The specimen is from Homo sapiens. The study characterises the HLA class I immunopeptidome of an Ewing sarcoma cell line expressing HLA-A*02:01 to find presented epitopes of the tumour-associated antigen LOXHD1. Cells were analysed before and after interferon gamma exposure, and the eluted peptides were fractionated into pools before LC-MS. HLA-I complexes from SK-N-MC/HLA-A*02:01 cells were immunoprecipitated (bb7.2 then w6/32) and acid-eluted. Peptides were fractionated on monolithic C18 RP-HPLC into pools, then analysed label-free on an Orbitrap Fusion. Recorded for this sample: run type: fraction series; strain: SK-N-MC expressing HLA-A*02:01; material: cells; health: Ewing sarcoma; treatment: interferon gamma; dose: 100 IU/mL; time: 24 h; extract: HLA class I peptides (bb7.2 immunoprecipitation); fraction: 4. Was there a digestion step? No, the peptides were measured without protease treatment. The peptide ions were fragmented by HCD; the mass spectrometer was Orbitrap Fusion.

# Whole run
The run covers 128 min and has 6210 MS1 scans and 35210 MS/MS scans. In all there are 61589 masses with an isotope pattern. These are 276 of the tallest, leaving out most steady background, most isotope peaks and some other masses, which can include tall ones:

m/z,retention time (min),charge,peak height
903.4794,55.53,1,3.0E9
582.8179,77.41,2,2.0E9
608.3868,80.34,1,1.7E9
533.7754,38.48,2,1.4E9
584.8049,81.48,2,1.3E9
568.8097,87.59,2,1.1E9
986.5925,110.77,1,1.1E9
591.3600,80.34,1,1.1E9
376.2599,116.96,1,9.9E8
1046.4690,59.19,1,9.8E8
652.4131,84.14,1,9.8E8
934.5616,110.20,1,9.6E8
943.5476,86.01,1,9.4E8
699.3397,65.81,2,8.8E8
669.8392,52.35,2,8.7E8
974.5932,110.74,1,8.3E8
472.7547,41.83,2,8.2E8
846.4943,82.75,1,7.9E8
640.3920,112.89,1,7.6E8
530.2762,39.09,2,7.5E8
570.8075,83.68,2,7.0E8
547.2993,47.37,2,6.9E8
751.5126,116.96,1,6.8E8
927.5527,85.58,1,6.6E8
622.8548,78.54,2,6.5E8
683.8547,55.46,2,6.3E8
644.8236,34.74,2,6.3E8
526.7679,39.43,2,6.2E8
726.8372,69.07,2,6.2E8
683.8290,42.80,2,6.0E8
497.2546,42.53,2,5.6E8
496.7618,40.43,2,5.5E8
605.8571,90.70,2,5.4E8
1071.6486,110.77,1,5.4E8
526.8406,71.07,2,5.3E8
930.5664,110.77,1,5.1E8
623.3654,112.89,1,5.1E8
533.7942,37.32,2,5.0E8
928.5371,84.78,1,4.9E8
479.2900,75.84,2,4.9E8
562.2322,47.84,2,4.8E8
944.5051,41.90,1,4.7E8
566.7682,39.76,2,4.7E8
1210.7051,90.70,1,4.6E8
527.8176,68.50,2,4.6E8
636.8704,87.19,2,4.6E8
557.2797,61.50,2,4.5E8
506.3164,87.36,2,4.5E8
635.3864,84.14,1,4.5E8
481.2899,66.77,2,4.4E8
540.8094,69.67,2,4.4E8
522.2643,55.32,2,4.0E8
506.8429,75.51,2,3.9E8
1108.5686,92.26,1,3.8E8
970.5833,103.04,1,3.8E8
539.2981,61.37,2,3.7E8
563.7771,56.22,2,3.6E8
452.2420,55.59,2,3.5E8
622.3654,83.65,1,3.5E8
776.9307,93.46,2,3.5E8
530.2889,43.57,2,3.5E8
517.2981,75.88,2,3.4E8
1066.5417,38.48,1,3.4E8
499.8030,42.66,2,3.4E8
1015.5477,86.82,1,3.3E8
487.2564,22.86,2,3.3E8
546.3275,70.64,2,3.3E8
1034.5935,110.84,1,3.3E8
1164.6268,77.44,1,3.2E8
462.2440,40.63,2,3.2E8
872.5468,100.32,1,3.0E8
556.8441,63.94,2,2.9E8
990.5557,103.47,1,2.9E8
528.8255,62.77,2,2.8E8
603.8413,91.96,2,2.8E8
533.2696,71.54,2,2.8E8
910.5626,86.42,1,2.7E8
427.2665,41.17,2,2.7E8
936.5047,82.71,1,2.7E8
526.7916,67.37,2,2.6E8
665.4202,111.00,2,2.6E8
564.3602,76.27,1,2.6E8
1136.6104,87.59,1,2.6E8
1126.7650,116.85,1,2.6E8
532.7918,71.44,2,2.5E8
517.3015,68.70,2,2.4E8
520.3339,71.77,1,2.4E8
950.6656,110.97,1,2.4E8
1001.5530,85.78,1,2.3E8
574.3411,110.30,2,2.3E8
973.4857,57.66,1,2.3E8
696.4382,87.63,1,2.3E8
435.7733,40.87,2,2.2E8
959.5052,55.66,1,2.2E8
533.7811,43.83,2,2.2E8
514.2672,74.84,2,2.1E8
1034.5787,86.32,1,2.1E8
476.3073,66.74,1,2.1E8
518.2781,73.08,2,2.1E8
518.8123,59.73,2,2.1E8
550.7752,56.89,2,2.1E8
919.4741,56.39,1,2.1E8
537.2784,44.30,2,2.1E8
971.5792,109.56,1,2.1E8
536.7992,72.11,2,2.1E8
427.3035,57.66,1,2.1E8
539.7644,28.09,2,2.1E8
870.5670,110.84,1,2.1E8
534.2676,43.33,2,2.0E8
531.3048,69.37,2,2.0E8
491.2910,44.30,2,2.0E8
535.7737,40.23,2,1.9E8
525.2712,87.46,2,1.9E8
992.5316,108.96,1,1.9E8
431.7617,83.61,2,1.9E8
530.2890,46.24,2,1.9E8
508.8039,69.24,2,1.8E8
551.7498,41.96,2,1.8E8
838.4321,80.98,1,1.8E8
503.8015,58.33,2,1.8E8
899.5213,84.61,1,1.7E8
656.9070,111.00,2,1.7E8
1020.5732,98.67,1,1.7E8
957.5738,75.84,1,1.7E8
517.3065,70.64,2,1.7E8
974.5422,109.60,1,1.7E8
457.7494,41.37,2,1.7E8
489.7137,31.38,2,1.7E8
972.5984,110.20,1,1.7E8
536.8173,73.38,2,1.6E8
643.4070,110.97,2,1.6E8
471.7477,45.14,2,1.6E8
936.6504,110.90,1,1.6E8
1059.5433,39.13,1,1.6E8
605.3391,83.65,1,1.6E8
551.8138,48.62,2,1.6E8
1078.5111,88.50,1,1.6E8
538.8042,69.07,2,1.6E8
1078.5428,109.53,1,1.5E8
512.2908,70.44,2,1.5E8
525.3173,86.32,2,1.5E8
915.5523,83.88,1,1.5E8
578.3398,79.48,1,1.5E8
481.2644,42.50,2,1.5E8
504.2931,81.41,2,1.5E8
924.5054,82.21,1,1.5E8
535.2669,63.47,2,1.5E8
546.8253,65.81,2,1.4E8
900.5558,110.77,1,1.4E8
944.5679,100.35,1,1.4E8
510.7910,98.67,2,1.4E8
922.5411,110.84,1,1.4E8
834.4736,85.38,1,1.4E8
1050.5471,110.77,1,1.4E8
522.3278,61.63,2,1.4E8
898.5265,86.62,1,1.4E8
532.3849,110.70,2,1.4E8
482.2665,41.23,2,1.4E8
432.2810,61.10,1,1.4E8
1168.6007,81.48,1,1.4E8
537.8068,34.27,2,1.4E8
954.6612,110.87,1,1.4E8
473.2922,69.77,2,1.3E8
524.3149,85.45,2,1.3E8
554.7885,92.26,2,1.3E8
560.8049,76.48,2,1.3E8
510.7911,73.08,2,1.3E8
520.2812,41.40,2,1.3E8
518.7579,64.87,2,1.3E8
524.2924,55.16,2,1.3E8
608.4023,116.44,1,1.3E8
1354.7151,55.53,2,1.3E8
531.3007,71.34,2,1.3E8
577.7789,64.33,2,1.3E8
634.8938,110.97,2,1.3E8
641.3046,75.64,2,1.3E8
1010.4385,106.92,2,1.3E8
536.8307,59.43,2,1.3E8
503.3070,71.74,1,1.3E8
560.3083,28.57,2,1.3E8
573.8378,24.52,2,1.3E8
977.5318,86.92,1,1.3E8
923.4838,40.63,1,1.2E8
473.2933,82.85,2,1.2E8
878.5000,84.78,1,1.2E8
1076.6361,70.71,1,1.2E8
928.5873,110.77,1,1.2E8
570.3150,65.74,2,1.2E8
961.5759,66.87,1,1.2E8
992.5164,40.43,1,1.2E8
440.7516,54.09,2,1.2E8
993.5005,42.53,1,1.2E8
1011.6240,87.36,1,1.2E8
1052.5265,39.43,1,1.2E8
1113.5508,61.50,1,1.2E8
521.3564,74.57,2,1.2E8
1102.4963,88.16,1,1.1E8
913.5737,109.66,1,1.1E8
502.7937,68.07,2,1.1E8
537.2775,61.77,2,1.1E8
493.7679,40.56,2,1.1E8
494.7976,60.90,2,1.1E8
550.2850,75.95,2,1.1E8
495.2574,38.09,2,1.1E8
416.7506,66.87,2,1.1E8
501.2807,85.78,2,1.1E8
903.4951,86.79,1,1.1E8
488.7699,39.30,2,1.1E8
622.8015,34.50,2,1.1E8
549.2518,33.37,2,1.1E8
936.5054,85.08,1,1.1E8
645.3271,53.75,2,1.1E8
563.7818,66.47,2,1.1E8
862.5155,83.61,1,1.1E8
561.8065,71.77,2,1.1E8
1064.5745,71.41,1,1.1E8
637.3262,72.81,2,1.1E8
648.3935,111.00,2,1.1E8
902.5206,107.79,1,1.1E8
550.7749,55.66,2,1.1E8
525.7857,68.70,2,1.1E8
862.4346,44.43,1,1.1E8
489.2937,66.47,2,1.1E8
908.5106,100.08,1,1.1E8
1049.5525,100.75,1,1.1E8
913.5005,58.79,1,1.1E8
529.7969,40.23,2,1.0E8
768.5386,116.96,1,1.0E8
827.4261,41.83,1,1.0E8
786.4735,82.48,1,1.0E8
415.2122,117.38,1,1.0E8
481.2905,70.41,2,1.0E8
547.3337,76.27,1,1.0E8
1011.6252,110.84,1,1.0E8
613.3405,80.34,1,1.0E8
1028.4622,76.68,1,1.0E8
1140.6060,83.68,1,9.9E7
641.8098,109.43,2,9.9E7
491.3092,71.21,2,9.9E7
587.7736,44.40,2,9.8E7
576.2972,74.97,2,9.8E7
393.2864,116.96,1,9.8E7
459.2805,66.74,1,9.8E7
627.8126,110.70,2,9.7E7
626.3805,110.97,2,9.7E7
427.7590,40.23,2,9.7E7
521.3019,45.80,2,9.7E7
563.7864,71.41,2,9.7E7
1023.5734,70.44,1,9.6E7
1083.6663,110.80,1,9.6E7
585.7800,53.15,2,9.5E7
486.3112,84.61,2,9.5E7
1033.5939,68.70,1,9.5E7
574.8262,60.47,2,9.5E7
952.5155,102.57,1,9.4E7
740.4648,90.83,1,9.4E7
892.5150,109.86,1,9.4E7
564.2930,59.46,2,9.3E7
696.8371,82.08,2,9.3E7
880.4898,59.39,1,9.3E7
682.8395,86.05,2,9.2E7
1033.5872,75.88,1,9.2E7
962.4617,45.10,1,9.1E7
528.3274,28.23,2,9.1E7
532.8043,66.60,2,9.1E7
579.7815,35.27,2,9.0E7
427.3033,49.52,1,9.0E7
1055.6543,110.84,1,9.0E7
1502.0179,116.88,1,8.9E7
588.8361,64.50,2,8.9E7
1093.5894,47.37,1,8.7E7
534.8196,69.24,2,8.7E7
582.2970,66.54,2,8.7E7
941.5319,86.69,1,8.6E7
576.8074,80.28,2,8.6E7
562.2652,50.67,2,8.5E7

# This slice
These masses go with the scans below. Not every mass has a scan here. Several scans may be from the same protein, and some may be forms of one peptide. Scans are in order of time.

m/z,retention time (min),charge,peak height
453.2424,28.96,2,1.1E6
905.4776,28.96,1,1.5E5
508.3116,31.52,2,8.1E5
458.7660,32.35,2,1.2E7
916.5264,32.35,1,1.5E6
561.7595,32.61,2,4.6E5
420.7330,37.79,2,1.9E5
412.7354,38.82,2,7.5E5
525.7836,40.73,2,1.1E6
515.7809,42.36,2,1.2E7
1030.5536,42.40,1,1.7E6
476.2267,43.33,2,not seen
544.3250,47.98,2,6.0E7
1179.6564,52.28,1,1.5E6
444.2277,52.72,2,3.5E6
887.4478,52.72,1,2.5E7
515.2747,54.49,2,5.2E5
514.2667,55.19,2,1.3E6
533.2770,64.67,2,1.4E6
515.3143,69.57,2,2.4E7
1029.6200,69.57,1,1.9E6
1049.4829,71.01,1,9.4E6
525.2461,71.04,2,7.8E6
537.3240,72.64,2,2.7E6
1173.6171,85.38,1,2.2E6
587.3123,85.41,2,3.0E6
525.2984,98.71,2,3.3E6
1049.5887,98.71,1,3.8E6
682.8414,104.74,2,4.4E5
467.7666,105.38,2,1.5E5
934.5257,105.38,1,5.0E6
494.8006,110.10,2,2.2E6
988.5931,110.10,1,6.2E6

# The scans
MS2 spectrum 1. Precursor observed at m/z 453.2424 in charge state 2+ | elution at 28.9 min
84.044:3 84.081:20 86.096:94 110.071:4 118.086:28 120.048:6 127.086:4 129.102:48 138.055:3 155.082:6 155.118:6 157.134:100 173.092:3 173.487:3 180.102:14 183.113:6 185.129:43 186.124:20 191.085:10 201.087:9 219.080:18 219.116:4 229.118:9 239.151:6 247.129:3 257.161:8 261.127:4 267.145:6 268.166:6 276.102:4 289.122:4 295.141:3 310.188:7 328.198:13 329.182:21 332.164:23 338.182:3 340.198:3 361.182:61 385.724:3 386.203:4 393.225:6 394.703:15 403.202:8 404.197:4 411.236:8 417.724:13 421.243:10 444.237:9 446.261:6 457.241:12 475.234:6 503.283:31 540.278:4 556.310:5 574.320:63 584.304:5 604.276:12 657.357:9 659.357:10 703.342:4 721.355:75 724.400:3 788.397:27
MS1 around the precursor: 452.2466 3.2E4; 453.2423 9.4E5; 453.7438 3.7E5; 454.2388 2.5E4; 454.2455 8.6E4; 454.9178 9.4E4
Peaks accounted for: 118.086 y1, 247.129 y2, 446.261 y4, 503.283 y5, 574.320 y6, 721.355 y7, 361.182 y7++, 417.724 y8++, 185.129 b2, 332.164 b3, 403.202 b4, 659.357 b7, 788.397 b8, 394.703 b8++, 229.118 y2-H2O, 556.310 y6-H2O, 657.357 y7-CH4SO, 703.342 y7-H2O, 329.182 y7-CH4SO++, 385.724 y8-CH4SO++, 268.166 b3-CH4SO, 724.400 b8-CH4SO, 157.134 a2, 421.243 precursor-CH4SO++, 444.237 precursor-H2O++, 173.092 AE-CO internal, 186.124 GK internal, 191.085 M[Oxidation]A-CO internal, 201.087 AE internal, 219.080 M[Oxidation]A internal, 257.161 AGK internal, 261.127 LM[Oxidation] internal, 276.102 M[Oxidation]AG internal, 328.198 AGKA internal, 386.203 GKAE internal, 404.197 M[Oxidation]AGK internal, 84.044 imm E-H2O, 84.081 imm K-NH3, 86.096 imm L/I
Peptide: ALM[Oxidation]AGKAEV
Match probability: 99%
Protein: Copper-transporting ATPase 1 (ATP7A, Q04656)

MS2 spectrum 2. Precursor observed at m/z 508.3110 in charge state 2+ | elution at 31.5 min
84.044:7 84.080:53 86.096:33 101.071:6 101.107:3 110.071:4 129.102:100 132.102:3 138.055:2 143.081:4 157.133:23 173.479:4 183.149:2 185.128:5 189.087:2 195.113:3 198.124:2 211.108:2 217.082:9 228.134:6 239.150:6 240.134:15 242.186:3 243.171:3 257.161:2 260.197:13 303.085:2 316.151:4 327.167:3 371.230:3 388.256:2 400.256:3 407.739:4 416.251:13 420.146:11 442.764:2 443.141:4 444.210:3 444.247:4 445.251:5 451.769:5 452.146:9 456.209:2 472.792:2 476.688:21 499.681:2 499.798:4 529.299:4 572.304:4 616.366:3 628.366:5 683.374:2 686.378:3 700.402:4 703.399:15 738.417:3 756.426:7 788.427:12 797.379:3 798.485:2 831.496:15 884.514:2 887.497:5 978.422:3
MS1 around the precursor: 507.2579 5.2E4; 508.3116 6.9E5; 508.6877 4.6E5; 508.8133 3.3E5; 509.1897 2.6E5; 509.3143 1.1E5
Peaks accounted for: 132.102 y1, 260.197 y2, 388.256 y3, 616.366 y5, 703.399 y6, 831.496 y7, 416.251 y7++, 472.792 y8++, 185.128 b2, 400.256 b4, 529.299 b5, 628.366 b6, 756.426 b7, 884.514 b8, 442.764 b8++, 242.186 y2-H2O, 243.171 y2-NH3, 371.230 y3-NH3, 686.378 y6-NH3, 407.739 y7-NH3++, 738.417 b7-H2O, 157.133 a2, 499.798 precursor-NH3++, 316.151 SEV internal, 444.210 SEVQ internal, 444.247 KSEV internal, 84.044 imm E-H2O, 84.080 imm K-NH3, 86.096 imm L/I, 101.071 imm Q, 101.107 imm K
Peptide: ALKSEVQKL
Match probability: 99%
Protein: Kinectin (KTN1, Q86UP2)

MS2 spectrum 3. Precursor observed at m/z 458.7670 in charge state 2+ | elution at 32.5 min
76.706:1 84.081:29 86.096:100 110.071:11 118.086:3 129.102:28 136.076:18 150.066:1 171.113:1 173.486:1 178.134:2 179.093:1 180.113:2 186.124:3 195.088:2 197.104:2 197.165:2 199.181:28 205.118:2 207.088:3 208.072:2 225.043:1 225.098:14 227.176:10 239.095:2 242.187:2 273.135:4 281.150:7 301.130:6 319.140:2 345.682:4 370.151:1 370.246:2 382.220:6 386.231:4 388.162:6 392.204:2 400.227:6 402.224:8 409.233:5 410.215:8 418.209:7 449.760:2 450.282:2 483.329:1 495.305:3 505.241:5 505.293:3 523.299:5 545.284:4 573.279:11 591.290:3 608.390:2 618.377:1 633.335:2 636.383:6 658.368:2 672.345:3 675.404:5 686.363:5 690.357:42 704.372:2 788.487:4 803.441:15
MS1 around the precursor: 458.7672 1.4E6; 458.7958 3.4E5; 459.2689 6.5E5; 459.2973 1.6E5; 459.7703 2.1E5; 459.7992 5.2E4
Peaks accounted for: 118.086 y1, 281.150 y2, 418.209 y3, 505.241 y4, 633.335 y5, 690.357 y6, 345.682 y6++, 803.441 y7, 402.224 y7++, 227.176 b2, 636.383 b6, 400.227 b7++, 672.345 y6-H2O, 618.377 b6-H2O, 199.181 a2, 608.390 a6, 449.760 precursor-H2O++, 171.113 LG internal, 186.124 GK internal, 197.104 SH-CO internal, 207.088 SH-H2O internal, 225.098 SH internal, 273.135 HY-CO internal, 301.130 HY internal, 370.151 SHY-H2O internal, 388.162 SHY internal, 410.215 GKSH internal, 84.081 imm K-NH3, 86.096 imm L/I, 110.071 imm H, 136.076 imm Y
Peptide: ILGKSHYV
Match probability: 99%
Protein: 26S proteasome non-ATPase regulatory subunit 2 (PSMD2, Q13200)

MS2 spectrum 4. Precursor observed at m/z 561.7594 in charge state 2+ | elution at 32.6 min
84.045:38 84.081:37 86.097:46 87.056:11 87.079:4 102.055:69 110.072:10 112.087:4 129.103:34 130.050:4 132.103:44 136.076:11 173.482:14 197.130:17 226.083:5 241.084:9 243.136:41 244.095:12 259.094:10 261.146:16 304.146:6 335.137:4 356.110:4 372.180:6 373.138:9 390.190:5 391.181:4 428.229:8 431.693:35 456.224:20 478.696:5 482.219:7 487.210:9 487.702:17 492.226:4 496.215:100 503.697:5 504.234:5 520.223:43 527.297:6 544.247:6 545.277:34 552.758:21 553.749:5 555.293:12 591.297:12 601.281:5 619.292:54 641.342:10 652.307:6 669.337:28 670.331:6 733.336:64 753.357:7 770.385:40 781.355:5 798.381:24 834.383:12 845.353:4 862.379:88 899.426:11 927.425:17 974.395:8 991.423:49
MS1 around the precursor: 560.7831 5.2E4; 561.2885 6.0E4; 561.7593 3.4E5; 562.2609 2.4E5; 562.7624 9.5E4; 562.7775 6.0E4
Peaks accounted for: 132.103 y1, 261.146 y2, 390.190 y3, 504.234 y4, 304.146 b2, 391.181 b3, 520.223 b4, 619.292 b5, 733.336 b6, 862.379 b7, 431.693 b7++, 991.423 b8, 496.215 b8++, 243.136 y2-H2O, 372.180 y3-H2O, 487.210 y4-NH3, 456.224 b4-CH4SO, 555.293 b5-CH4SO, 601.281 b5-H2O, 669.337 b6-CH4SO, 798.381 b7-CH4SO, 845.353 b7-NH3, 927.425 b8-CH4SO, 974.395 b8-NH3, 487.702 b8-NH3++, 492.226 a4, 591.297 a5, 834.383 a7, 552.758 precursor-H2O++, 226.083 NE-H2O internal, 241.084 EE-H2O internal, 244.095 NE internal, 259.094 EE internal, 373.138 NEE internal, 84.045 imm E-H2O, 86.097 imm L/I, 87.056 imm N, 102.055 imm E, 112.087 imm R-NH3
Peptide: RM[Oxidation]SEVNEEL
Match probability: 99%
Protein: Structural maintenance of chromosomes protein 1B (SMC1B, Q8NDV3)

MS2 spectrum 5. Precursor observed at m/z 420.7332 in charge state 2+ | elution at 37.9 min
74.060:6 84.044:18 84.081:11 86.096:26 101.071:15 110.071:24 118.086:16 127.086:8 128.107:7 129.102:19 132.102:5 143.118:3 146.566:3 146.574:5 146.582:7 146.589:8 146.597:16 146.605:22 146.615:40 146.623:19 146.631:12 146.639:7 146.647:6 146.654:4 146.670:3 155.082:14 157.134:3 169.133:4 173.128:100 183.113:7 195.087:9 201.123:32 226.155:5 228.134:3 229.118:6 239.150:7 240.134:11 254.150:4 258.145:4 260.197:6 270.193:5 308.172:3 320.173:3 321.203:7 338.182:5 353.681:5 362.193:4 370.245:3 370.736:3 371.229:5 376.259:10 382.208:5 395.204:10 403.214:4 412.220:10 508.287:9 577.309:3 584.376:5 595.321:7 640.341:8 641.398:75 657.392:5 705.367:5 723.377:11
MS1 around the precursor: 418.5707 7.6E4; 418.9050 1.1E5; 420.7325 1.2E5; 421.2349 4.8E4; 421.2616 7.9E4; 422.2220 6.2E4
Peaks accounted for: 118.086 y1, 640.341 y6, 201.123 b2, 338.182 b3, 395.204 b4, 508.287 b5, 595.321 b6, 723.377 b7, 362.193 b7++, 228.134 y2-H2O, 229.118 y2-NH3, 183.113 b2-H2O, 320.173 b3-H2O, 577.309 b6-H2O, 705.367 b7-H2O, 353.681 b7-NH3++, 173.128 a2, 412.220 precursor-NH3++, 240.134 GIS-H2O internal, 258.145 GIS internal, 308.172 LHG internal, 84.044 imm Q-NH3, 86.096 imm L/I, 101.071 imm Q, 110.071 imm H
Peptide: SLHGISQV
Match probability: 70%
Could also be: SLHGLSQV - 20%
Protein: Protein FAM131A (FAM131A, Q6UXB0) (or a close relative)

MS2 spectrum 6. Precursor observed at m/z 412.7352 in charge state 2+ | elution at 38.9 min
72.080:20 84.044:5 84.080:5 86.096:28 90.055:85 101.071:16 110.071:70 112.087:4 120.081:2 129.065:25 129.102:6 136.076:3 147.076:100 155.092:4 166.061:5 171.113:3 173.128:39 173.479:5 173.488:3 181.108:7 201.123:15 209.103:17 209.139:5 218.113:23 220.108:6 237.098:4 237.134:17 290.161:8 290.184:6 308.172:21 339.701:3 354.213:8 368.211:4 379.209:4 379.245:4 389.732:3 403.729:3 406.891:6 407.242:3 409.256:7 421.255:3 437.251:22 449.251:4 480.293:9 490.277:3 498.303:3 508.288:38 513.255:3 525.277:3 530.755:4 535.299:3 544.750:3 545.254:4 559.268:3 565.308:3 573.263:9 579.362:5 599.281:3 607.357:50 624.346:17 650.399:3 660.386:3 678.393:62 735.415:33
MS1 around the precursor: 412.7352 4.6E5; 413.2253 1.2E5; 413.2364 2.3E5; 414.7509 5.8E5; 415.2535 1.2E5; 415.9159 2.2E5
Peaks accounted for: 90.055 y1, 147.076 y2, 218.113 y3, 525.277 y6, 624.346 y7, 201.123 b2, 437.251 b4, 508.288 b5, 607.357 b6, 678.393 b7, 339.701 b7++, 735.415 b8, 368.211 b8++, 129.065 y2-H2O, 490.277 b5-H2O, 660.386 b7-H2O, 173.128 a2, 409.256 a4, 480.293 a5, 579.362 a6, 650.399 a7, 403.729 precursor-H2O++, 171.113 AV internal, 181.108 HA-CO internal, 209.103 HA internal, 209.139 VH-CO internal, 237.134 VH internal, 308.172 VHA internal, 379.209 HAVA internal, 407.242 VHAV internal, 421.255 LVHA internal, 72.080 imm V, 86.096 imm L/I, 110.071 imm H
Peptide: SLVHAVAGA
Match probability: 99%
Protein: Peroxisomal membrane protein PMP34 (SLC25A17, O43808)

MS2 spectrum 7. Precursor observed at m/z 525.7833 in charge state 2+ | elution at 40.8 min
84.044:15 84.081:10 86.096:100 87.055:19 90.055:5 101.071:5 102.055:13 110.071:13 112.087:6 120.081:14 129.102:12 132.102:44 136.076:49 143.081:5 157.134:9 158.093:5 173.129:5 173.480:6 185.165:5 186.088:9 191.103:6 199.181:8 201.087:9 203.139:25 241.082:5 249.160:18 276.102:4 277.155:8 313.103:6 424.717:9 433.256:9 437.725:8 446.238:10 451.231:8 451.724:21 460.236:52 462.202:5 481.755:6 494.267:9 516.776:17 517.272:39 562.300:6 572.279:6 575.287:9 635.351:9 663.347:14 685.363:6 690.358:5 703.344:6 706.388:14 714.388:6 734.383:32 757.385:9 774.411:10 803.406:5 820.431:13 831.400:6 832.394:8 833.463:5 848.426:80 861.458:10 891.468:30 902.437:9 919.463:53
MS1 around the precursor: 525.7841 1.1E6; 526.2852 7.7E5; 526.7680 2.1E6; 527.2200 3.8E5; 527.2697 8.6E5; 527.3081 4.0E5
Peaks accounted for: 132.102 y1, 203.139 y2, 774.411 y7, 277.155 b2, 433.256 b3, 562.300 b4, 663.347 b5, 734.383 b6, 848.426 b7, 424.717 b7++, 919.463 b8, 460.236 b8++, 757.385 y7-NH3, 831.400 b7-NH3, 902.437 b8-NH3, 451.231 b8-H2O++, 451.724 b8-NH3++, 249.160 a2, 635.351 a5, 706.388 a6, 820.431 a7, 891.468 a8, 516.776 precursor-H2O++, 517.272 precursor-NH3++, 158.093 AN-CO internal, 186.088 AN internal, 84.044 imm E-H2O, 86.096 imm L/I, 87.055 imm N, 102.055 imm E, 112.087 imm R-NH3, 136.076 imm Y
Peptide: YLRETANAI
Match probability: 99%
Protein: Replication factor C subunit 3 (RFC3, P40938)

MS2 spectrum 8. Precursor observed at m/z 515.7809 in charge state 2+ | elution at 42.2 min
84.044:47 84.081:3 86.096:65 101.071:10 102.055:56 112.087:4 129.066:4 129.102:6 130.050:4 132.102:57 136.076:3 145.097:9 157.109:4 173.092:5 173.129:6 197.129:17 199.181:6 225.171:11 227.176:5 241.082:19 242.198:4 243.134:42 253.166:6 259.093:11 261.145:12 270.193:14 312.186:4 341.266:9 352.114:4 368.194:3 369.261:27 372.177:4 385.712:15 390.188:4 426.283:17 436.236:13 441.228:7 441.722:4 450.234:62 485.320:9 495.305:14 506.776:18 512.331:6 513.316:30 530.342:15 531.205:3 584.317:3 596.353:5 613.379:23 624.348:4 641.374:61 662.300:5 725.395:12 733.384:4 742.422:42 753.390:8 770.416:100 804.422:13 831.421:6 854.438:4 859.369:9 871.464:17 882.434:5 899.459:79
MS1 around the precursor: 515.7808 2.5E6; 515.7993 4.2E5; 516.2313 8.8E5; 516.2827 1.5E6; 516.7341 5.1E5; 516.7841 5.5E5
Peaks accounted for: 132.102 y1, 261.145 y2, 390.188 y3, 662.300 y6, 270.193 b2, 369.261 b3, 426.283 b4, 513.316 b5, 641.374 b6, 770.416 b7, 385.712 b7++, 899.459 b8, 450.234 b8++, 243.134 y2-H2O, 372.177 y3-H2O, 253.166 b2-NH3, 495.305 b5-H2O, 624.348 b6-NH3, 312.186 b6-H2O++, 753.390 b7-NH3, 882.434 b8-NH3, 441.228 b8-H2O++, 441.722 b8-NH3++, 242.198 a2, 341.266 a3, 485.320 a5, 613.379 a6, 742.422 a7, 871.464 a8, 506.776 precursor-H2O++, 241.082 EE-H2O internal, 259.093 EE internal, 84.044 imm E-H2O, 86.096 imm L/I, 101.071 imm Q, 102.055 imm E, 112.087 imm R-NH3
Peptide: RLVGSQEEL
Match probability: 99%
Protein: 26S proteasome non-ATPase regulatory subunit 2 (PSMD2, Q13200)

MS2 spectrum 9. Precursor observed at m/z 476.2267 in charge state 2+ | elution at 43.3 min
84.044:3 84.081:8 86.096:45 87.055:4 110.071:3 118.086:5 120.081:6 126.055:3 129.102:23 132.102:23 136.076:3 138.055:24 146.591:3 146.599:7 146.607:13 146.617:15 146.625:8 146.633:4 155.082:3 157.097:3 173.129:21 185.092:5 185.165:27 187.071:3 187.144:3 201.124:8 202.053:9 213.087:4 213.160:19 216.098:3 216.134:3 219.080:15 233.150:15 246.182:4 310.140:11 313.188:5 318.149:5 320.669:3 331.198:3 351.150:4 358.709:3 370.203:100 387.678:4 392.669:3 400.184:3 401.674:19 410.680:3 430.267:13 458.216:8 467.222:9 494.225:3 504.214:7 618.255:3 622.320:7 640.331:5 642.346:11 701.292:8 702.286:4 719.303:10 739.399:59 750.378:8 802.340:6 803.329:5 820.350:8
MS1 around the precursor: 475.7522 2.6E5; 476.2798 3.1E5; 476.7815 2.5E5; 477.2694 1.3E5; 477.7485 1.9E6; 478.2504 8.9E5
Peaks accounted for: 132.102 y1, 233.150 y2, 219.080 b2, 318.149 b3, 504.214 b5, 618.255 b6, 719.303 b7, 820.350 b8, 155.082 b2-CH4SO, 701.292 b7-H2O, 802.340 b8-H2O, 803.329 b8-NH3, 467.222 precursor-H2O++, 400.184 VGEN internal, 84.044 imm E-H2O, 86.096 imm L/I, 87.055 imm N
Peptide: AM[Oxidation]VGENTTL
Match probability: 99%
Protein: Butyrophilin subfamily 2 member A2 (BTN2A2, Q8WVV5) (or a close relative)

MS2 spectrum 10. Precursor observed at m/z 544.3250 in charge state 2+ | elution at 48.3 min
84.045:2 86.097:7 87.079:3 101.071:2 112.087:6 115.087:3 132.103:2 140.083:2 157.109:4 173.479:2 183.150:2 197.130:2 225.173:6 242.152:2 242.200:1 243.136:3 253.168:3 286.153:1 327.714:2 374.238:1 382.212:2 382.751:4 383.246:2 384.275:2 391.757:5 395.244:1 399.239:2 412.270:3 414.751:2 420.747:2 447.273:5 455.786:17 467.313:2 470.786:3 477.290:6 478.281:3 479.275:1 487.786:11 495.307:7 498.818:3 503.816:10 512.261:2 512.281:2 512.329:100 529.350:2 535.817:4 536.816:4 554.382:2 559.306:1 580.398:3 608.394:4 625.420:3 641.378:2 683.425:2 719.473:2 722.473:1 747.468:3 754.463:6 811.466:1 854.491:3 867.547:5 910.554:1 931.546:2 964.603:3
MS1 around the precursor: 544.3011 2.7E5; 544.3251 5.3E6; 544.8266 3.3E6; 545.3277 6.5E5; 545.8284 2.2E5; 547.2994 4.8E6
Peaks accounted for: 132.103 y1, 529.350 y4, 931.546 y8, 412.270 b4, 559.306 b5, 414.751 b7++, 242.152 y2-H2O, 243.136 y2-NH3, 399.239 y3-NH3, 683.425 y6-CH4SO, 754.463 y7-CH4SO, 867.547 y8-CH4SO, 253.168 b2-NH3, 395.244 b4-NH3, 495.307 b5-CH4SO, 608.394 b6-CH4SO, 811.466 b7-NH3, 242.200 a2, 384.275 a4, 512.329 precursor-CH4SO++, 535.817 precursor-NH3++, 84.045 imm Q-NH3, 86.097 imm L/I, 101.071 imm Q, 112.087 imm R-NH3
Peptide: RLAAM[Oxidation]LRQL
Match probability: 99%
Protein: 26S proteasome non-ATPase regulatory subunit 2 (PSMD2, Q13200)

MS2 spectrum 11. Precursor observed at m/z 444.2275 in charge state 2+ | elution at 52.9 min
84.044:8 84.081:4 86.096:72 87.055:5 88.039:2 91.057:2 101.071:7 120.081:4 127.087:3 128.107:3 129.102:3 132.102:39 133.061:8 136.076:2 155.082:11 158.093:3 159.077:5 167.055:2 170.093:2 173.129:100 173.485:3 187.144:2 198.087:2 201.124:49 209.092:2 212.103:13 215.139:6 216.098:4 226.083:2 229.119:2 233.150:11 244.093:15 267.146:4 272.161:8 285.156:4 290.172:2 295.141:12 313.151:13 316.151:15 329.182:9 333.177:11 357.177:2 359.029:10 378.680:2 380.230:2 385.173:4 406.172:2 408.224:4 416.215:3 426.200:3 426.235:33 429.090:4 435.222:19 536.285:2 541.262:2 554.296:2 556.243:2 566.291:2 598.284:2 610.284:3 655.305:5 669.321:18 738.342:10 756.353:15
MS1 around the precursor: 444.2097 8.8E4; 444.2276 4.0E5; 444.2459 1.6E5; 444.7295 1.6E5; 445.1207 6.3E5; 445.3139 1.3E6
Peaks accounted for: 132.102 y1, 233.150 y2, 290.172 y3, 201.124 b2, 316.151 b3, 541.262 b5, 598.284 b6, 655.305 b7, 756.353 b8, 215.139 y2-H2O, 272.161 y3-H2O, 329.182 y4-H2O, 426.235 y5-H2O, 554.296 y6-H2O, 669.321 y7-H2O, 426.200 b4-H2O, 738.342 b8-H2O, 173.129 a2, 435.222 precursor-H2O++, 127.087 PG-CO internal, 155.082 PG internal, 159.077 GT internal, 198.087 GGT-H2O internal, 212.103 PGG internal, 216.098 GGT internal, 229.119 LD internal, 244.093 DQ internal, 313.151 PGGT internal, 357.177 LDQ internal, 84.044 imm Q-NH3, 86.096 imm L/I, 88.039 imm D, 101.071 imm Q
Peptide: SLDQPGGTL
Match probability: 99%
Protein: Transcription intermediary factor 1-beta (TRIM28, Q13263)

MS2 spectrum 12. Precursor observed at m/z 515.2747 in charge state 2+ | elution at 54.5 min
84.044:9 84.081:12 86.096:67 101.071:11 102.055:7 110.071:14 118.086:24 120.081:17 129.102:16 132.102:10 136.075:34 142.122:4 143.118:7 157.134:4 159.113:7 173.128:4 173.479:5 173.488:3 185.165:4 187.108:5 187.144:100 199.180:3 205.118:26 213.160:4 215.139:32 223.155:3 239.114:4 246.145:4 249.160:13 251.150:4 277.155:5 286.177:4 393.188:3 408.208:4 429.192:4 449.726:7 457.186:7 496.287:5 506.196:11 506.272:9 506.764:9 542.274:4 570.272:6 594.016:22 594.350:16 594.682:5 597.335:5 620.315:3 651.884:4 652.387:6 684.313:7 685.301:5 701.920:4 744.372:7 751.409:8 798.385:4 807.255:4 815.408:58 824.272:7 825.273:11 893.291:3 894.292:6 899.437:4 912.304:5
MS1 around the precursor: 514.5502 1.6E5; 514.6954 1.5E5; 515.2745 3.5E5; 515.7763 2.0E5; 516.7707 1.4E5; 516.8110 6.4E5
Peaks accounted for: 132.102 y1, 246.145 y2, 496.287 y4, 597.335 y5, 744.372 y6, 815.408 y7, 408.208 y7++, 215.139 b2, 286.177 b3, 449.726 b8++, 751.409 y7-CH4SO, 798.385 y7-NH3, 187.144 a2, 506.272 precursor-H2O++, 506.764 precursor-NH3++, 223.155 HL-CO internal, 239.114 TH internal, 251.150 HL internal, 457.186 AM[Oxidation]TH internal, 86.096 imm L/I, 110.071 imm H
Peptide: TLAM[Oxidation]THLNL
Match probability: 99%
Protein: Zinc finger SWIM domain-containing protein 6 (ZSWIM6, Q9HCJ5)

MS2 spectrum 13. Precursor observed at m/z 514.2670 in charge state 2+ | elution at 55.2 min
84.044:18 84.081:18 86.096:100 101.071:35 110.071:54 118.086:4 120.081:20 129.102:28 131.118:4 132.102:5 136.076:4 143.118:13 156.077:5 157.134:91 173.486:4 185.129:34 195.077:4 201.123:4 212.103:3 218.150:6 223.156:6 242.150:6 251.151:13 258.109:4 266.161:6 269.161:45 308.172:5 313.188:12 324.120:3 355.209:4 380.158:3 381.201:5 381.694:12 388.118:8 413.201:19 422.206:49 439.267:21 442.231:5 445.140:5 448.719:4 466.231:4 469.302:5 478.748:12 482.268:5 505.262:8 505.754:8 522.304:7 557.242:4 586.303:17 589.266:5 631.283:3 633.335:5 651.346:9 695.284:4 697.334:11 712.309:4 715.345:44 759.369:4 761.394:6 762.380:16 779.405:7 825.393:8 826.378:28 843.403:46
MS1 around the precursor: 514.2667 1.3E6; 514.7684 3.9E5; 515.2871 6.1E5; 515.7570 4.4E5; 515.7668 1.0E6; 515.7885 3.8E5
Peaks accounted for: 132.102 y1, 269.161 y2, 439.267 y4, 586.303 y5, 715.345 y6, 843.403 y7, 422.206 y7++, 478.748 y8++, 185.129 b2, 313.188 b3, 442.231 b4, 589.266 b5, 759.369 b7, 448.719 b8++, 251.151 y2-H2O, 522.304 y5-CH4SO, 651.346 y6-CH4SO, 697.334 y6-H2O, 779.405 y7-CH4SO, 825.393 y7-H2O, 826.378 y7-NH3, 413.201 y7-H2O++, 157.134 a2, 482.268 precursor-CH4SO++, 505.262 precursor-H2O++, 505.754 precursor-NH3++, 242.150 LQ internal, 258.109 QE internal, 308.172 GLH internal, 84.044 imm E-H2O, 86.096 imm L/I, 101.071 imm Q, 110.071 imm H
Peptide: ALQEM[Oxidation]GLHL
Match probability: 99%
Protein: RUN and FYVE domain-containing protein 1 (RUFY1, Q96T51)

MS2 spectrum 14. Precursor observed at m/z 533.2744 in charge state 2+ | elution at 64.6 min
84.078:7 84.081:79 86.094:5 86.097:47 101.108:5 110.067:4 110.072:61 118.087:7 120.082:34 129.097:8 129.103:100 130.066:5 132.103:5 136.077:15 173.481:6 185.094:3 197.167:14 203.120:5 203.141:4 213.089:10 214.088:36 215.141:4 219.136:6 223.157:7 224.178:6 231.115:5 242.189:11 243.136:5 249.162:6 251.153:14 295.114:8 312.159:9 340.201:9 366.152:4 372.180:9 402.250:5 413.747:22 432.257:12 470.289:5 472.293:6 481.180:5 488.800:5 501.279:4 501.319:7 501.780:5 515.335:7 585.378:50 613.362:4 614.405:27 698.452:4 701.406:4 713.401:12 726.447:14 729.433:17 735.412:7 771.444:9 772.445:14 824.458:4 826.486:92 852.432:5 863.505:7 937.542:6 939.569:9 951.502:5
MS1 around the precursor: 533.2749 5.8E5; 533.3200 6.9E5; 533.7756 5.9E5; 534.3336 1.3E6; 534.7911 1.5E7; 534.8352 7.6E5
Peaks accounted for: 132.103 y1, 219.136 y2, 585.378 y5, 771.444 y7, 295.114 b2, 366.152 b3, 481.180 b4, 231.115 b2-CH4SO, 501.279 precursor-CH4SO++, 86.097 imm L/I, 120.082 imm F, 501.780 precursor-CH4SO++ isotope
Peptide: FM[Oxidation]ADPRLSL
Match probability: 98%
Protein: Zinc finger SWIM domain-containing protein 6 (ZSWIM6, Q9HCJ5)
Probable co-eluting peptide: KLEEILHLA, 2+, precursor 533.32. Ions: 203.141 y2, 242.189 b2, 340.201 y3, 613.362 b5, 726.447 b6, 824.458 y7, 863.505 b7, 937.542 y8

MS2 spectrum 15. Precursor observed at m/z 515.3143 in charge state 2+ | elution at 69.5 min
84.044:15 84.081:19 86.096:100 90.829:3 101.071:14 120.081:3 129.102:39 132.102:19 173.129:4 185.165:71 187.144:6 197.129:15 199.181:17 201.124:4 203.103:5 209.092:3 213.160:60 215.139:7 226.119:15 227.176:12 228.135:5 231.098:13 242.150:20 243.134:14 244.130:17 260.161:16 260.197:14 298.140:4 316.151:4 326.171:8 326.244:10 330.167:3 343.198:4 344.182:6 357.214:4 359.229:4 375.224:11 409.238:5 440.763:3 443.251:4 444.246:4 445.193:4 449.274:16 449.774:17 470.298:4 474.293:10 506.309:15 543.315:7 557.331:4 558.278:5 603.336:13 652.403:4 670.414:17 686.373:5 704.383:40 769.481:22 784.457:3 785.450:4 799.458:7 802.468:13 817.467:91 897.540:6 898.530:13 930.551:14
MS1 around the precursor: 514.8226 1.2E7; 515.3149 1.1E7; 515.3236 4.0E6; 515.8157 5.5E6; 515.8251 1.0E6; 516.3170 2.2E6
Peaks accounted for: 132.102 y1, 260.197 y2, 375.224 y3, 474.293 y4, 603.336 y5, 704.383 y6, 817.467 y7, 409.238 y7++, 930.551 y8, 213.160 b2, 326.244 b3, 898.530 b8, 357.214 y3-H2O, 686.373 y6-H2O, 344.182 y6-NH3++, 799.458 y7-H2O, 440.763 b8-H2O++, 185.165 a2, 506.309 precursor-H2O++, 187.144 LT-CO internal, 197.129 LT-H2O internal, 203.103 TE-CO internal, 215.139 LT internal, 231.098 TE internal, 244.130 DK internal, 330.167 TEV internal, 343.198 VDK internal, 443.251 LTEV internal, 445.193 TEVD internal, 84.044 imm E-H2O, 84.081 imm K-NH3, 86.096 imm L/I
Peptide: VLLTEVDKL
Match probability: 99%
Protein: Replication factor C subunit 3 (RFC3, P40938)
Probable co-eluting peptide: LLKDSIVQL, 2+, precursor 514.82. Ions: 227.176 b2, 260.161 y2, 359.229 y3, 470.298 b4, 557.331 b5, 670.414 b6, 769.481 b7, 802.468 y7, 897.540 b8

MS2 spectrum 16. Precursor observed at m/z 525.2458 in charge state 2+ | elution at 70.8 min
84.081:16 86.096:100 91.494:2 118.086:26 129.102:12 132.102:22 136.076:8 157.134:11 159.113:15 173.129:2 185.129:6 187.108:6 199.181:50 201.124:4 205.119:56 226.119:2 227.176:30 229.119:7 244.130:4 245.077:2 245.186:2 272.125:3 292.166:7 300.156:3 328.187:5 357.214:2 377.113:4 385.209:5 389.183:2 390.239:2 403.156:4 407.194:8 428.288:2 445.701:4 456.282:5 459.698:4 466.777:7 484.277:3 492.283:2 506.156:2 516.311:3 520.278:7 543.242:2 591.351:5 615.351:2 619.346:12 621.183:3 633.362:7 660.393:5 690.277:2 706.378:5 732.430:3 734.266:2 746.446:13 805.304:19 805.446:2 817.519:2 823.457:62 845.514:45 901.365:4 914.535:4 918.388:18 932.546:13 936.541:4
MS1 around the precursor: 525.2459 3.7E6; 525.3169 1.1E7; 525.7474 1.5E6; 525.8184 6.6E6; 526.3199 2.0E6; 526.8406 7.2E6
Peaks accounted for: 132.102 y1, 245.186 y2, 185.129 b2, 300.156 b3, 543.242 b5, 690.277 b6, 805.304 b7, 918.388 b8, 901.365 b8-NH3, 157.134 a2, 377.113 NM[Oxidation]D internal, 506.156 DENM[Oxidation] internal, 86.096 imm L/I
Peptide: ALDENM[Oxidation]DLL
Match probability: 99%
Protein: Eukaryotic translation initiation factor 3 subunit K (EIF3K, Q9UBQ5)
Probable co-eluting peptide: LIYKDLVSV, 2+, precursor 525.32. Ions: 118.086 y1, 205.119 y2, 227.176 b2, 390.239 b3, 633.362 b5, 660.393 y6, 746.446 b6, 823.457 y7, 845.514 b7, 932.546 b8, 936.541 y8

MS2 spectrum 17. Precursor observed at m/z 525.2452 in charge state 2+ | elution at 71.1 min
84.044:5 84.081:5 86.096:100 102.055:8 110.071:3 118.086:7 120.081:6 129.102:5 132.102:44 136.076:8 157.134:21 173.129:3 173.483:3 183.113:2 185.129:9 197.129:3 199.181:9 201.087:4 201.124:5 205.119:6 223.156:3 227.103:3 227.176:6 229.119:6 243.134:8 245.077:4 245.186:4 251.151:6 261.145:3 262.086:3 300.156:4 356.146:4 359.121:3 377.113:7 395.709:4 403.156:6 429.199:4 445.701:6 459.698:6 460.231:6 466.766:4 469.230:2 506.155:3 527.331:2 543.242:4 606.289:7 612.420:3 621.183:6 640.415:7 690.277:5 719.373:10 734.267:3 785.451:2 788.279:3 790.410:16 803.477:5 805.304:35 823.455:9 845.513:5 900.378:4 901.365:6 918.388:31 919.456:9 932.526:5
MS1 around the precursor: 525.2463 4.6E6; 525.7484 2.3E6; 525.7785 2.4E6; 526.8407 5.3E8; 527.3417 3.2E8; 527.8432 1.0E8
Same precursor as scan 16 and at about the same time. Recurring here: that scan's b2, b3, b5, b6, b7, b8, y1 and y2.
Peaks accounted for: 132.102 y1, 245.186 y2, 185.129 b2, 300.156 b3, 429.199 b4, 543.242 b5, 690.277 b6, 805.304 b7, 918.388 b8, 227.176 y2-H2O, 788.279 b7-NH3, 900.378 b8-H2O, 901.365 b8-NH3, 157.134 a2, 201.124 LD-CO internal, 229.119 LD internal, 245.077 DE internal, 262.086 NM[Oxidation] internal, 359.121 DEN internal, 377.113 NM[Oxidation]D internal, 506.155 DENM[Oxidation] internal, 84.044 imm E-H2O, 86.096 imm L/I, 102.055 imm E
Peptide: ALDENM[Oxidation]DLL
Match probability: 98%
Protein: Eukaryotic translation initiation factor 3 subunit K (EIF3K, Q9UBQ5)
Probable co-eluting peptide: HLPEELAEL, 2+, precursor 525.78. Ions: 251.151 b2, 261.145 y2, 606.289 b5, 719.373 b6, 790.410 b7, 919.456 b8

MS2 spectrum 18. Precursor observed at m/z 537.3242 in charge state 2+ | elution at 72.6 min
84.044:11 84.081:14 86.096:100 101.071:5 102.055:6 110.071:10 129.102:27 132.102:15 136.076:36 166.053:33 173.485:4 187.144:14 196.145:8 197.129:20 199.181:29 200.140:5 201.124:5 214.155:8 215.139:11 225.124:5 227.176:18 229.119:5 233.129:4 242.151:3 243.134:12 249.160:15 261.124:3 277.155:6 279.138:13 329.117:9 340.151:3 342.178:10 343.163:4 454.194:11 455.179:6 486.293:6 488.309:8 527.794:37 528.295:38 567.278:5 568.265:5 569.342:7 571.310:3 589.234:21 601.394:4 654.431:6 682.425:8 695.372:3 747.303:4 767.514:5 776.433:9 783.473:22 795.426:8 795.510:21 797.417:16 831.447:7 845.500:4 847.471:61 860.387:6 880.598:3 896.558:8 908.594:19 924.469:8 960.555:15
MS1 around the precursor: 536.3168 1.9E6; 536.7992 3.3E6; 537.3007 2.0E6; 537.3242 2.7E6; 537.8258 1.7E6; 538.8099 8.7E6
Peaks accounted for: 166.053 y1, 279.138 y2, 776.433 y6, 847.471 y7, 960.555 y8, 227.176 b2, 569.342 b5, 682.425 b6, 795.510 b7, 908.594 b8, 102.055 y1-CH4SO, 783.473 y7-CH4SO, 896.558 y8-CH4SO, 199.181 a2, 654.431 a6, 767.514 a7, 880.598 a8, 86.096 imm L/I
Peptide: ILADRILLM[Oxidation]
Match probability: 99%
Protein: Protein transport protein Sec23A (SEC23A, Q15436) (or a close relative)
Probable co-eluting peptide: TLIGTPYYM[Oxidation], 2+, precursor 537.76. Ions: 215.139 b2, 329.117 y2, 486.293 b5, 589.234 y4, 747.303 y6, 860.387 y7

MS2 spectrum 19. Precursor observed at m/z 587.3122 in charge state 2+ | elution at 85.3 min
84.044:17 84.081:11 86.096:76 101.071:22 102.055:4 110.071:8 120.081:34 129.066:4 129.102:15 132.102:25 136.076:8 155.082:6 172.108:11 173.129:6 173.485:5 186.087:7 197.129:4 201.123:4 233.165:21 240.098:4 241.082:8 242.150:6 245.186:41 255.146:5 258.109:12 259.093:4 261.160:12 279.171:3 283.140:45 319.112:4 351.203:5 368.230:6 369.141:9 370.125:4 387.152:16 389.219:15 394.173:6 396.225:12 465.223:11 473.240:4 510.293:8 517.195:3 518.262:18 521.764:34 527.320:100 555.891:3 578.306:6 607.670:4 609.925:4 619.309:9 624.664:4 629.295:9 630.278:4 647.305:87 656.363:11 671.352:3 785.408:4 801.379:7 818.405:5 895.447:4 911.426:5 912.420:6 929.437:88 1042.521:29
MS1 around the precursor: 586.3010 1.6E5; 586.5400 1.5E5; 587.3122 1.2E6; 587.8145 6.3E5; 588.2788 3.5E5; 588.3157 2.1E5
Peaks accounted for: 132.102 y1, 245.186 y2, 527.320 y5, 656.363 y6, 785.408 y7, 261.160 b2, 389.219 b3, 518.262 b4, 647.305 b5, 801.379 b7, 929.437 b8, 1042.521 b9, 510.293 y5-NH3, 895.447 y8-H2O, 629.295 b5-H2O, 630.278 b5-NH3, 911.426 b8-H2O, 233.165 a2, 619.309 a5, 578.306 precursor-H2O++, 155.082 PG internal, 186.087 GQ internal, 240.098 QE-H2O internal, 241.082 EE-H2O internal, 242.150 LQ internal, 258.109 QE internal, 259.093 EE internal, 283.140 PGQ internal, 369.141 QEE-H2O internal, 387.152 QEE internal, 396.225 PGQL internal, 84.044 imm E-H2O, 86.096 imm L/I, 101.071 imm Q, 102.055 imm E, 120.081 imm F
Peptide: FLQEEPGQLL
Match probability: 99%
Protein: Structure-specific endonuclease subunit SLX1 (SLX1A, Q9BQ83)

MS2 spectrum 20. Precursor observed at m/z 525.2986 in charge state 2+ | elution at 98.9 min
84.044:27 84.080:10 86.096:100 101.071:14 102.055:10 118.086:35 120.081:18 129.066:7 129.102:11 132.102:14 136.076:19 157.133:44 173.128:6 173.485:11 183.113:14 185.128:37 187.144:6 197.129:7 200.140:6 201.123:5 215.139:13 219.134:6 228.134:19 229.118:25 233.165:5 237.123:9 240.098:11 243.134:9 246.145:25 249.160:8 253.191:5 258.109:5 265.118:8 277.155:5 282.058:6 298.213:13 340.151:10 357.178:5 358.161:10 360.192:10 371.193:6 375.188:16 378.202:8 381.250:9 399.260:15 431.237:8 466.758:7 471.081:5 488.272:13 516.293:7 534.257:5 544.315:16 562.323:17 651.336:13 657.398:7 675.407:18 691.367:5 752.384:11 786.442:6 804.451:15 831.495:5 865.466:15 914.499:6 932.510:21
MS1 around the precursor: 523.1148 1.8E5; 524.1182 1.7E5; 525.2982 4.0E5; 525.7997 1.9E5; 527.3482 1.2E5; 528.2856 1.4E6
Peaks accounted for: 118.086 y1, 246.145 y2, 375.188 y3, 488.272 y4, 651.336 y5, 752.384 y6, 865.466 y7, 185.128 b2, 298.213 b3, 399.260 b4, 562.323 b5, 675.407 b6, 804.451 b7, 932.510 b8, 228.134 y2-H2O, 229.118 y2-NH3, 357.178 y3-H2O, 358.161 y3-NH3, 381.250 b4-H2O, 544.315 b5-H2O, 657.398 b6-H2O, 786.442 b7-H2O, 914.499 b8-H2O, 157.133 a2, 516.293 precursor-H2O++, 187.144 LT-CO internal, 197.129 LT-H2O internal, 215.139 LT internal, 237.123 TY-CO internal, 240.098 EQ-H2O internal, 243.134 LE internal, 249.160 YL-CO internal, 258.109 EQ internal, 265.118 TY internal, 277.155 YL internal, 360.192 LTY-H2O internal, 371.193 LEQ internal, 378.202 LTY internal, 534.257 YLEQ internal, 84.044 imm E-H2O, 86.096 imm L/I, 101.071 imm Q, 102.055 imm E, 136.076 imm Y
Peptide: ALLTYLEQV
Match probability: 99%
Protein: Probable carboxypeptidase X1 (CPXM1, Q96SM3)

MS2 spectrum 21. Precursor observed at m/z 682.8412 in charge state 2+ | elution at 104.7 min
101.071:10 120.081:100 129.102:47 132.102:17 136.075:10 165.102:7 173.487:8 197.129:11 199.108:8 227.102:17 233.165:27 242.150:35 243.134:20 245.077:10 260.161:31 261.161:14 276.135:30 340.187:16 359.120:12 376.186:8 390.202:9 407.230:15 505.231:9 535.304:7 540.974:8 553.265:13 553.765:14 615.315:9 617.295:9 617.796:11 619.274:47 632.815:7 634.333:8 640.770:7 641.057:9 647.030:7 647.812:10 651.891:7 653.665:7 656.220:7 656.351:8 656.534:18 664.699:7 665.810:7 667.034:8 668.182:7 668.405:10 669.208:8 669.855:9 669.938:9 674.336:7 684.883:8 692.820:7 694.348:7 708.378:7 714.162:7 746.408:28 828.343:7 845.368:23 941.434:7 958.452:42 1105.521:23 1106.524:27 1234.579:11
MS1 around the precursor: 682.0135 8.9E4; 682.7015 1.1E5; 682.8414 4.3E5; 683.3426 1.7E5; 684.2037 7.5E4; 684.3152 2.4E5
Peaks accounted for: 132.102 y1, 260.161 y2, 407.230 y3, 746.408 y6, 261.161 b2, 376.186 b3, 505.231 b4, 619.274 b5, 845.368 b7, 958.452 b8, 1105.521 b9, 242.150 y2-H2O, 243.134 y2-NH3, 390.202 y3-NH3, 828.343 b7-NH3, 941.434 b8-NH3, 233.165 a2, 199.108 PE-CO internal, 227.102 PE internal, 245.077 DE internal, 276.135 FQ internal, 340.187 PEL internal, 359.120 DEN internal, 615.315 PELFQ internal, 101.071 imm Q, 120.081 imm F, 1106.524 b9 isotope
Peptide: FIDENPELFQL
Match probability: 99%
Protein: Pyruvate carboxylase, mitochondrial (PC, P11498)

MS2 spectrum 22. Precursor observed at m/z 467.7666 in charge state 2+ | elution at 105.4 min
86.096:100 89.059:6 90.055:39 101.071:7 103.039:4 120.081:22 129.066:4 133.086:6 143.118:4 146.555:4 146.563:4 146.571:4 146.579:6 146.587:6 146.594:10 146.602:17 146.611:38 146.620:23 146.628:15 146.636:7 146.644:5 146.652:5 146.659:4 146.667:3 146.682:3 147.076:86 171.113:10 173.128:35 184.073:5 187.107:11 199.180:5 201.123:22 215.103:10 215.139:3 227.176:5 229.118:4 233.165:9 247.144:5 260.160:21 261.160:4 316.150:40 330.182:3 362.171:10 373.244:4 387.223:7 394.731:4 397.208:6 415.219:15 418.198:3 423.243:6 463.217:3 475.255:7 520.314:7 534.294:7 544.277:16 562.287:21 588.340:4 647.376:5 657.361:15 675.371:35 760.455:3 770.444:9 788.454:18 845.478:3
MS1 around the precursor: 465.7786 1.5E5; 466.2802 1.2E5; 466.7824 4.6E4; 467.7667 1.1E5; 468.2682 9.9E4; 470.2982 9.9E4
Peaks accounted for: 90.055 y1, 147.076 y2, 260.160 y3, 373.244 y4, 520.314 y5, 201.123 b2, 316.150 b3, 415.219 b4, 562.287 b5, 675.371 b6, 788.454 b7, 845.478 b8, 129.066 y2-H2O, 397.208 b4-H2O, 544.277 b5-H2O, 657.361 b6-H2O, 770.444 b7-H2O, 173.128 a2, 387.223 a4, 534.294 a5, 647.376 a6, 760.455 a7, 143.118 IG-CO internal, 171.113 IG internal, 187.107 DV-CO internal, 199.180 II-CO internal, 215.103 DV internal, 227.176 II internal, 229.118 LD internal, 233.165 FI-CO internal, 247.144 VF internal, 261.160 FI internal, 362.171 DVF internal, 475.255 LDVF internal, 86.096 imm L/I, 120.081 imm F
Peptide: SLDVFIIGA
Match probability: 99%
Protein: Peroxisomal membrane protein PMP34 (SLC25A17, O43808)

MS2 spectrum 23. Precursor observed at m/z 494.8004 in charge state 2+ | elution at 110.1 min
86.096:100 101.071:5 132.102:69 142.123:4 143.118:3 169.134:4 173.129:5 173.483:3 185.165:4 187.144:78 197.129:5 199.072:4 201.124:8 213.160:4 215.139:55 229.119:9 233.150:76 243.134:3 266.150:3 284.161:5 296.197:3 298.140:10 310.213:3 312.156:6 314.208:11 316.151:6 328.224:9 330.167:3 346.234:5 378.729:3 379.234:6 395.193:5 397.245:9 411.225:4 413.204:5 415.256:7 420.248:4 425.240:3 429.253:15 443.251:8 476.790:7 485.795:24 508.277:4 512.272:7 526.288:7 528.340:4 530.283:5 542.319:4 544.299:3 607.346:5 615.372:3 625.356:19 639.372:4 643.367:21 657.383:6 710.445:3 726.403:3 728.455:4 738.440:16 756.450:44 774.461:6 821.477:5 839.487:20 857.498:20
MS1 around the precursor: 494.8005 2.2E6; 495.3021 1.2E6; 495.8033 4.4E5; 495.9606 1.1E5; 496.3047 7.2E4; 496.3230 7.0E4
Peaks accounted for: 132.102 y1, 233.150 y2, 346.234 y3, 774.461 y7, 215.139 b2, 314.208 b3, 443.251 b4, 530.283 b5, 643.367 b6, 756.450 b7, 857.498 b8, 328.224 y3-H2O, 528.340 y5-H2O, 657.383 y6-H2O, 197.129 b2-H2O, 296.197 b3-H2O, 425.240 b4-H2O, 512.272 b5-H2O, 625.356 b6-H2O, 738.440 b7-H2O, 839.487 b8-H2O, 187.144 a2, 415.256 a4, 615.372 a6, 728.455 a7, 485.795 precursor-H2O++, 173.129 SL-CO internal, 185.165 LV-CO internal, 201.124 SL internal, 213.160 LV internal, 229.119 VE internal, 298.140 VES-H2O internal, 312.156 ESL-H2O internal, 316.151 VES internal, 330.167 ESL internal, 86.096 imm L/I
Peptide: TLVESLLTI
Match probability: 99%
Protein: Protein-associating with the carboxyl-terminal domain of ezrin (SCYL3, Q8IZE3)

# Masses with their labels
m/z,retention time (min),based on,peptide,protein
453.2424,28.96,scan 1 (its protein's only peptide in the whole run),ALM[Oxidation]AGKAEV,ATP7A (rests on one peptide)
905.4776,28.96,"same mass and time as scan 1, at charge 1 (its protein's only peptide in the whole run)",ALM[Oxidation]AGKAEV,ATP7A (rests on one peptide)
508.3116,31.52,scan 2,ALKSEVQKL,KTN1
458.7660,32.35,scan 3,ILGKSHYV,PSMD2
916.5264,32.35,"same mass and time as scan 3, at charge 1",ILGKSHYV,PSMD2
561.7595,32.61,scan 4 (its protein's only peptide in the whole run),RM[Oxidation]SEVNEEL,SMC1B (rests on one peptide)
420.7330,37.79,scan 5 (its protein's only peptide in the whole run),SLHGISQV (I or L uncertain),FAM131A (or a close relative) (rests on one peptide)
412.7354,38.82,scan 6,SLVHAVAGA,SLC25A17
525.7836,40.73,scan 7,YLRETANAI,RFC3
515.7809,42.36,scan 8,RLVGSQEEL,PSMD2
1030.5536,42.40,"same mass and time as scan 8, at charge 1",RLVGSQEEL,PSMD2
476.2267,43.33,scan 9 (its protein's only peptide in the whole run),AM[Oxidation]VGENTTL,BTN2A2 (or a close relative) (rests on one peptide)
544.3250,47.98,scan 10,RLAAM[Oxidation]LRQL,PSMD2
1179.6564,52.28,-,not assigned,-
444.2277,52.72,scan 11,SLDQPGGTL,TRIM28
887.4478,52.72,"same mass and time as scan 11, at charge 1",SLDQPGGTL,TRIM28
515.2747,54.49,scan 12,TLAM[Oxidation]THLNL,ZSWIM6
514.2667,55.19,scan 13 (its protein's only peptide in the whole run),ALQEM[Oxidation]GLHL,RUFY1 (rests on one peptide)
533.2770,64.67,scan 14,FM[Oxidation]ADPRLSL,ZSWIM6
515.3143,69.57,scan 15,VLLTEVDKL,RFC3
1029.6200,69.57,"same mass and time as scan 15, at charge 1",VLLTEVDKL,RFC3
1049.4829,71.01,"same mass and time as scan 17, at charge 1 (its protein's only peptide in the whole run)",ALDENM[Oxidation]DLL,EIF3K (rests on one peptide)
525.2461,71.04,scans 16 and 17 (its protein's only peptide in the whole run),ALDENM[Oxidation]DLL,EIF3K (rests on one peptide)
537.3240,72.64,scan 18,ILADRILLM[Oxidation],SEC23A (or a close relative)
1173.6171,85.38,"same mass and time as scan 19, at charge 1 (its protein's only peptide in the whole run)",FLQEEPGQLL,SLX1A (rests on one peptide)
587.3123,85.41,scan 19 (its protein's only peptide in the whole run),FLQEEPGQLL,SLX1A (rests on one peptide)
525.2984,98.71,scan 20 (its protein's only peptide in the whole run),ALLTYLEQV,CPXM1 (rests on one peptide)
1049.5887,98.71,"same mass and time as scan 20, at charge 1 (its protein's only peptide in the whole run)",ALLTYLEQV,CPXM1 (rests on one peptide)
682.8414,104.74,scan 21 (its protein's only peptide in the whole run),FIDENPELFQL,PC (rests on one peptide)
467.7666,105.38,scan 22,SLDVFIIGA,SLC25A17
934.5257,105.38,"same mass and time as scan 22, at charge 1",SLDVFIIGA,SLC25A17
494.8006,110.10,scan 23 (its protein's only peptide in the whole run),TLVESLLTI,SCYL3 (rests on one peptide)
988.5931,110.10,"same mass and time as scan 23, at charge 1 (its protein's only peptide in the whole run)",TLVESLLTI,SCYL3 (rests on one peptide)

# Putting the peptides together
- Scans 3, 8 and 10: 3 peptides of 26S proteasome non-ATPase regulatory subunit 2 (PSMD2, Q13200). These scans cover residues 143-151, 740-748 and 810-817 of its 908 residues.
- Scans 6 and 22: 2 peptides of Peroxisomal membrane protein PMP34 (SLC25A17, O43808). These scans cover residues 9-17 and 202-210 of its 307 residues.
- Scans 7 and 15: 2 peptides of Replication factor C subunit 3 (RFC3, P40938). These scans cover residues 132-140 and 254-262 of its 356 residues.
- Scans 12 and 14: 2 peptides of Zinc finger SWIM domain-containing protein 6 (ZSWIM6, Q9HCJ5). These scans cover residues 417-425 and 1051-1059 of its 1215 residues.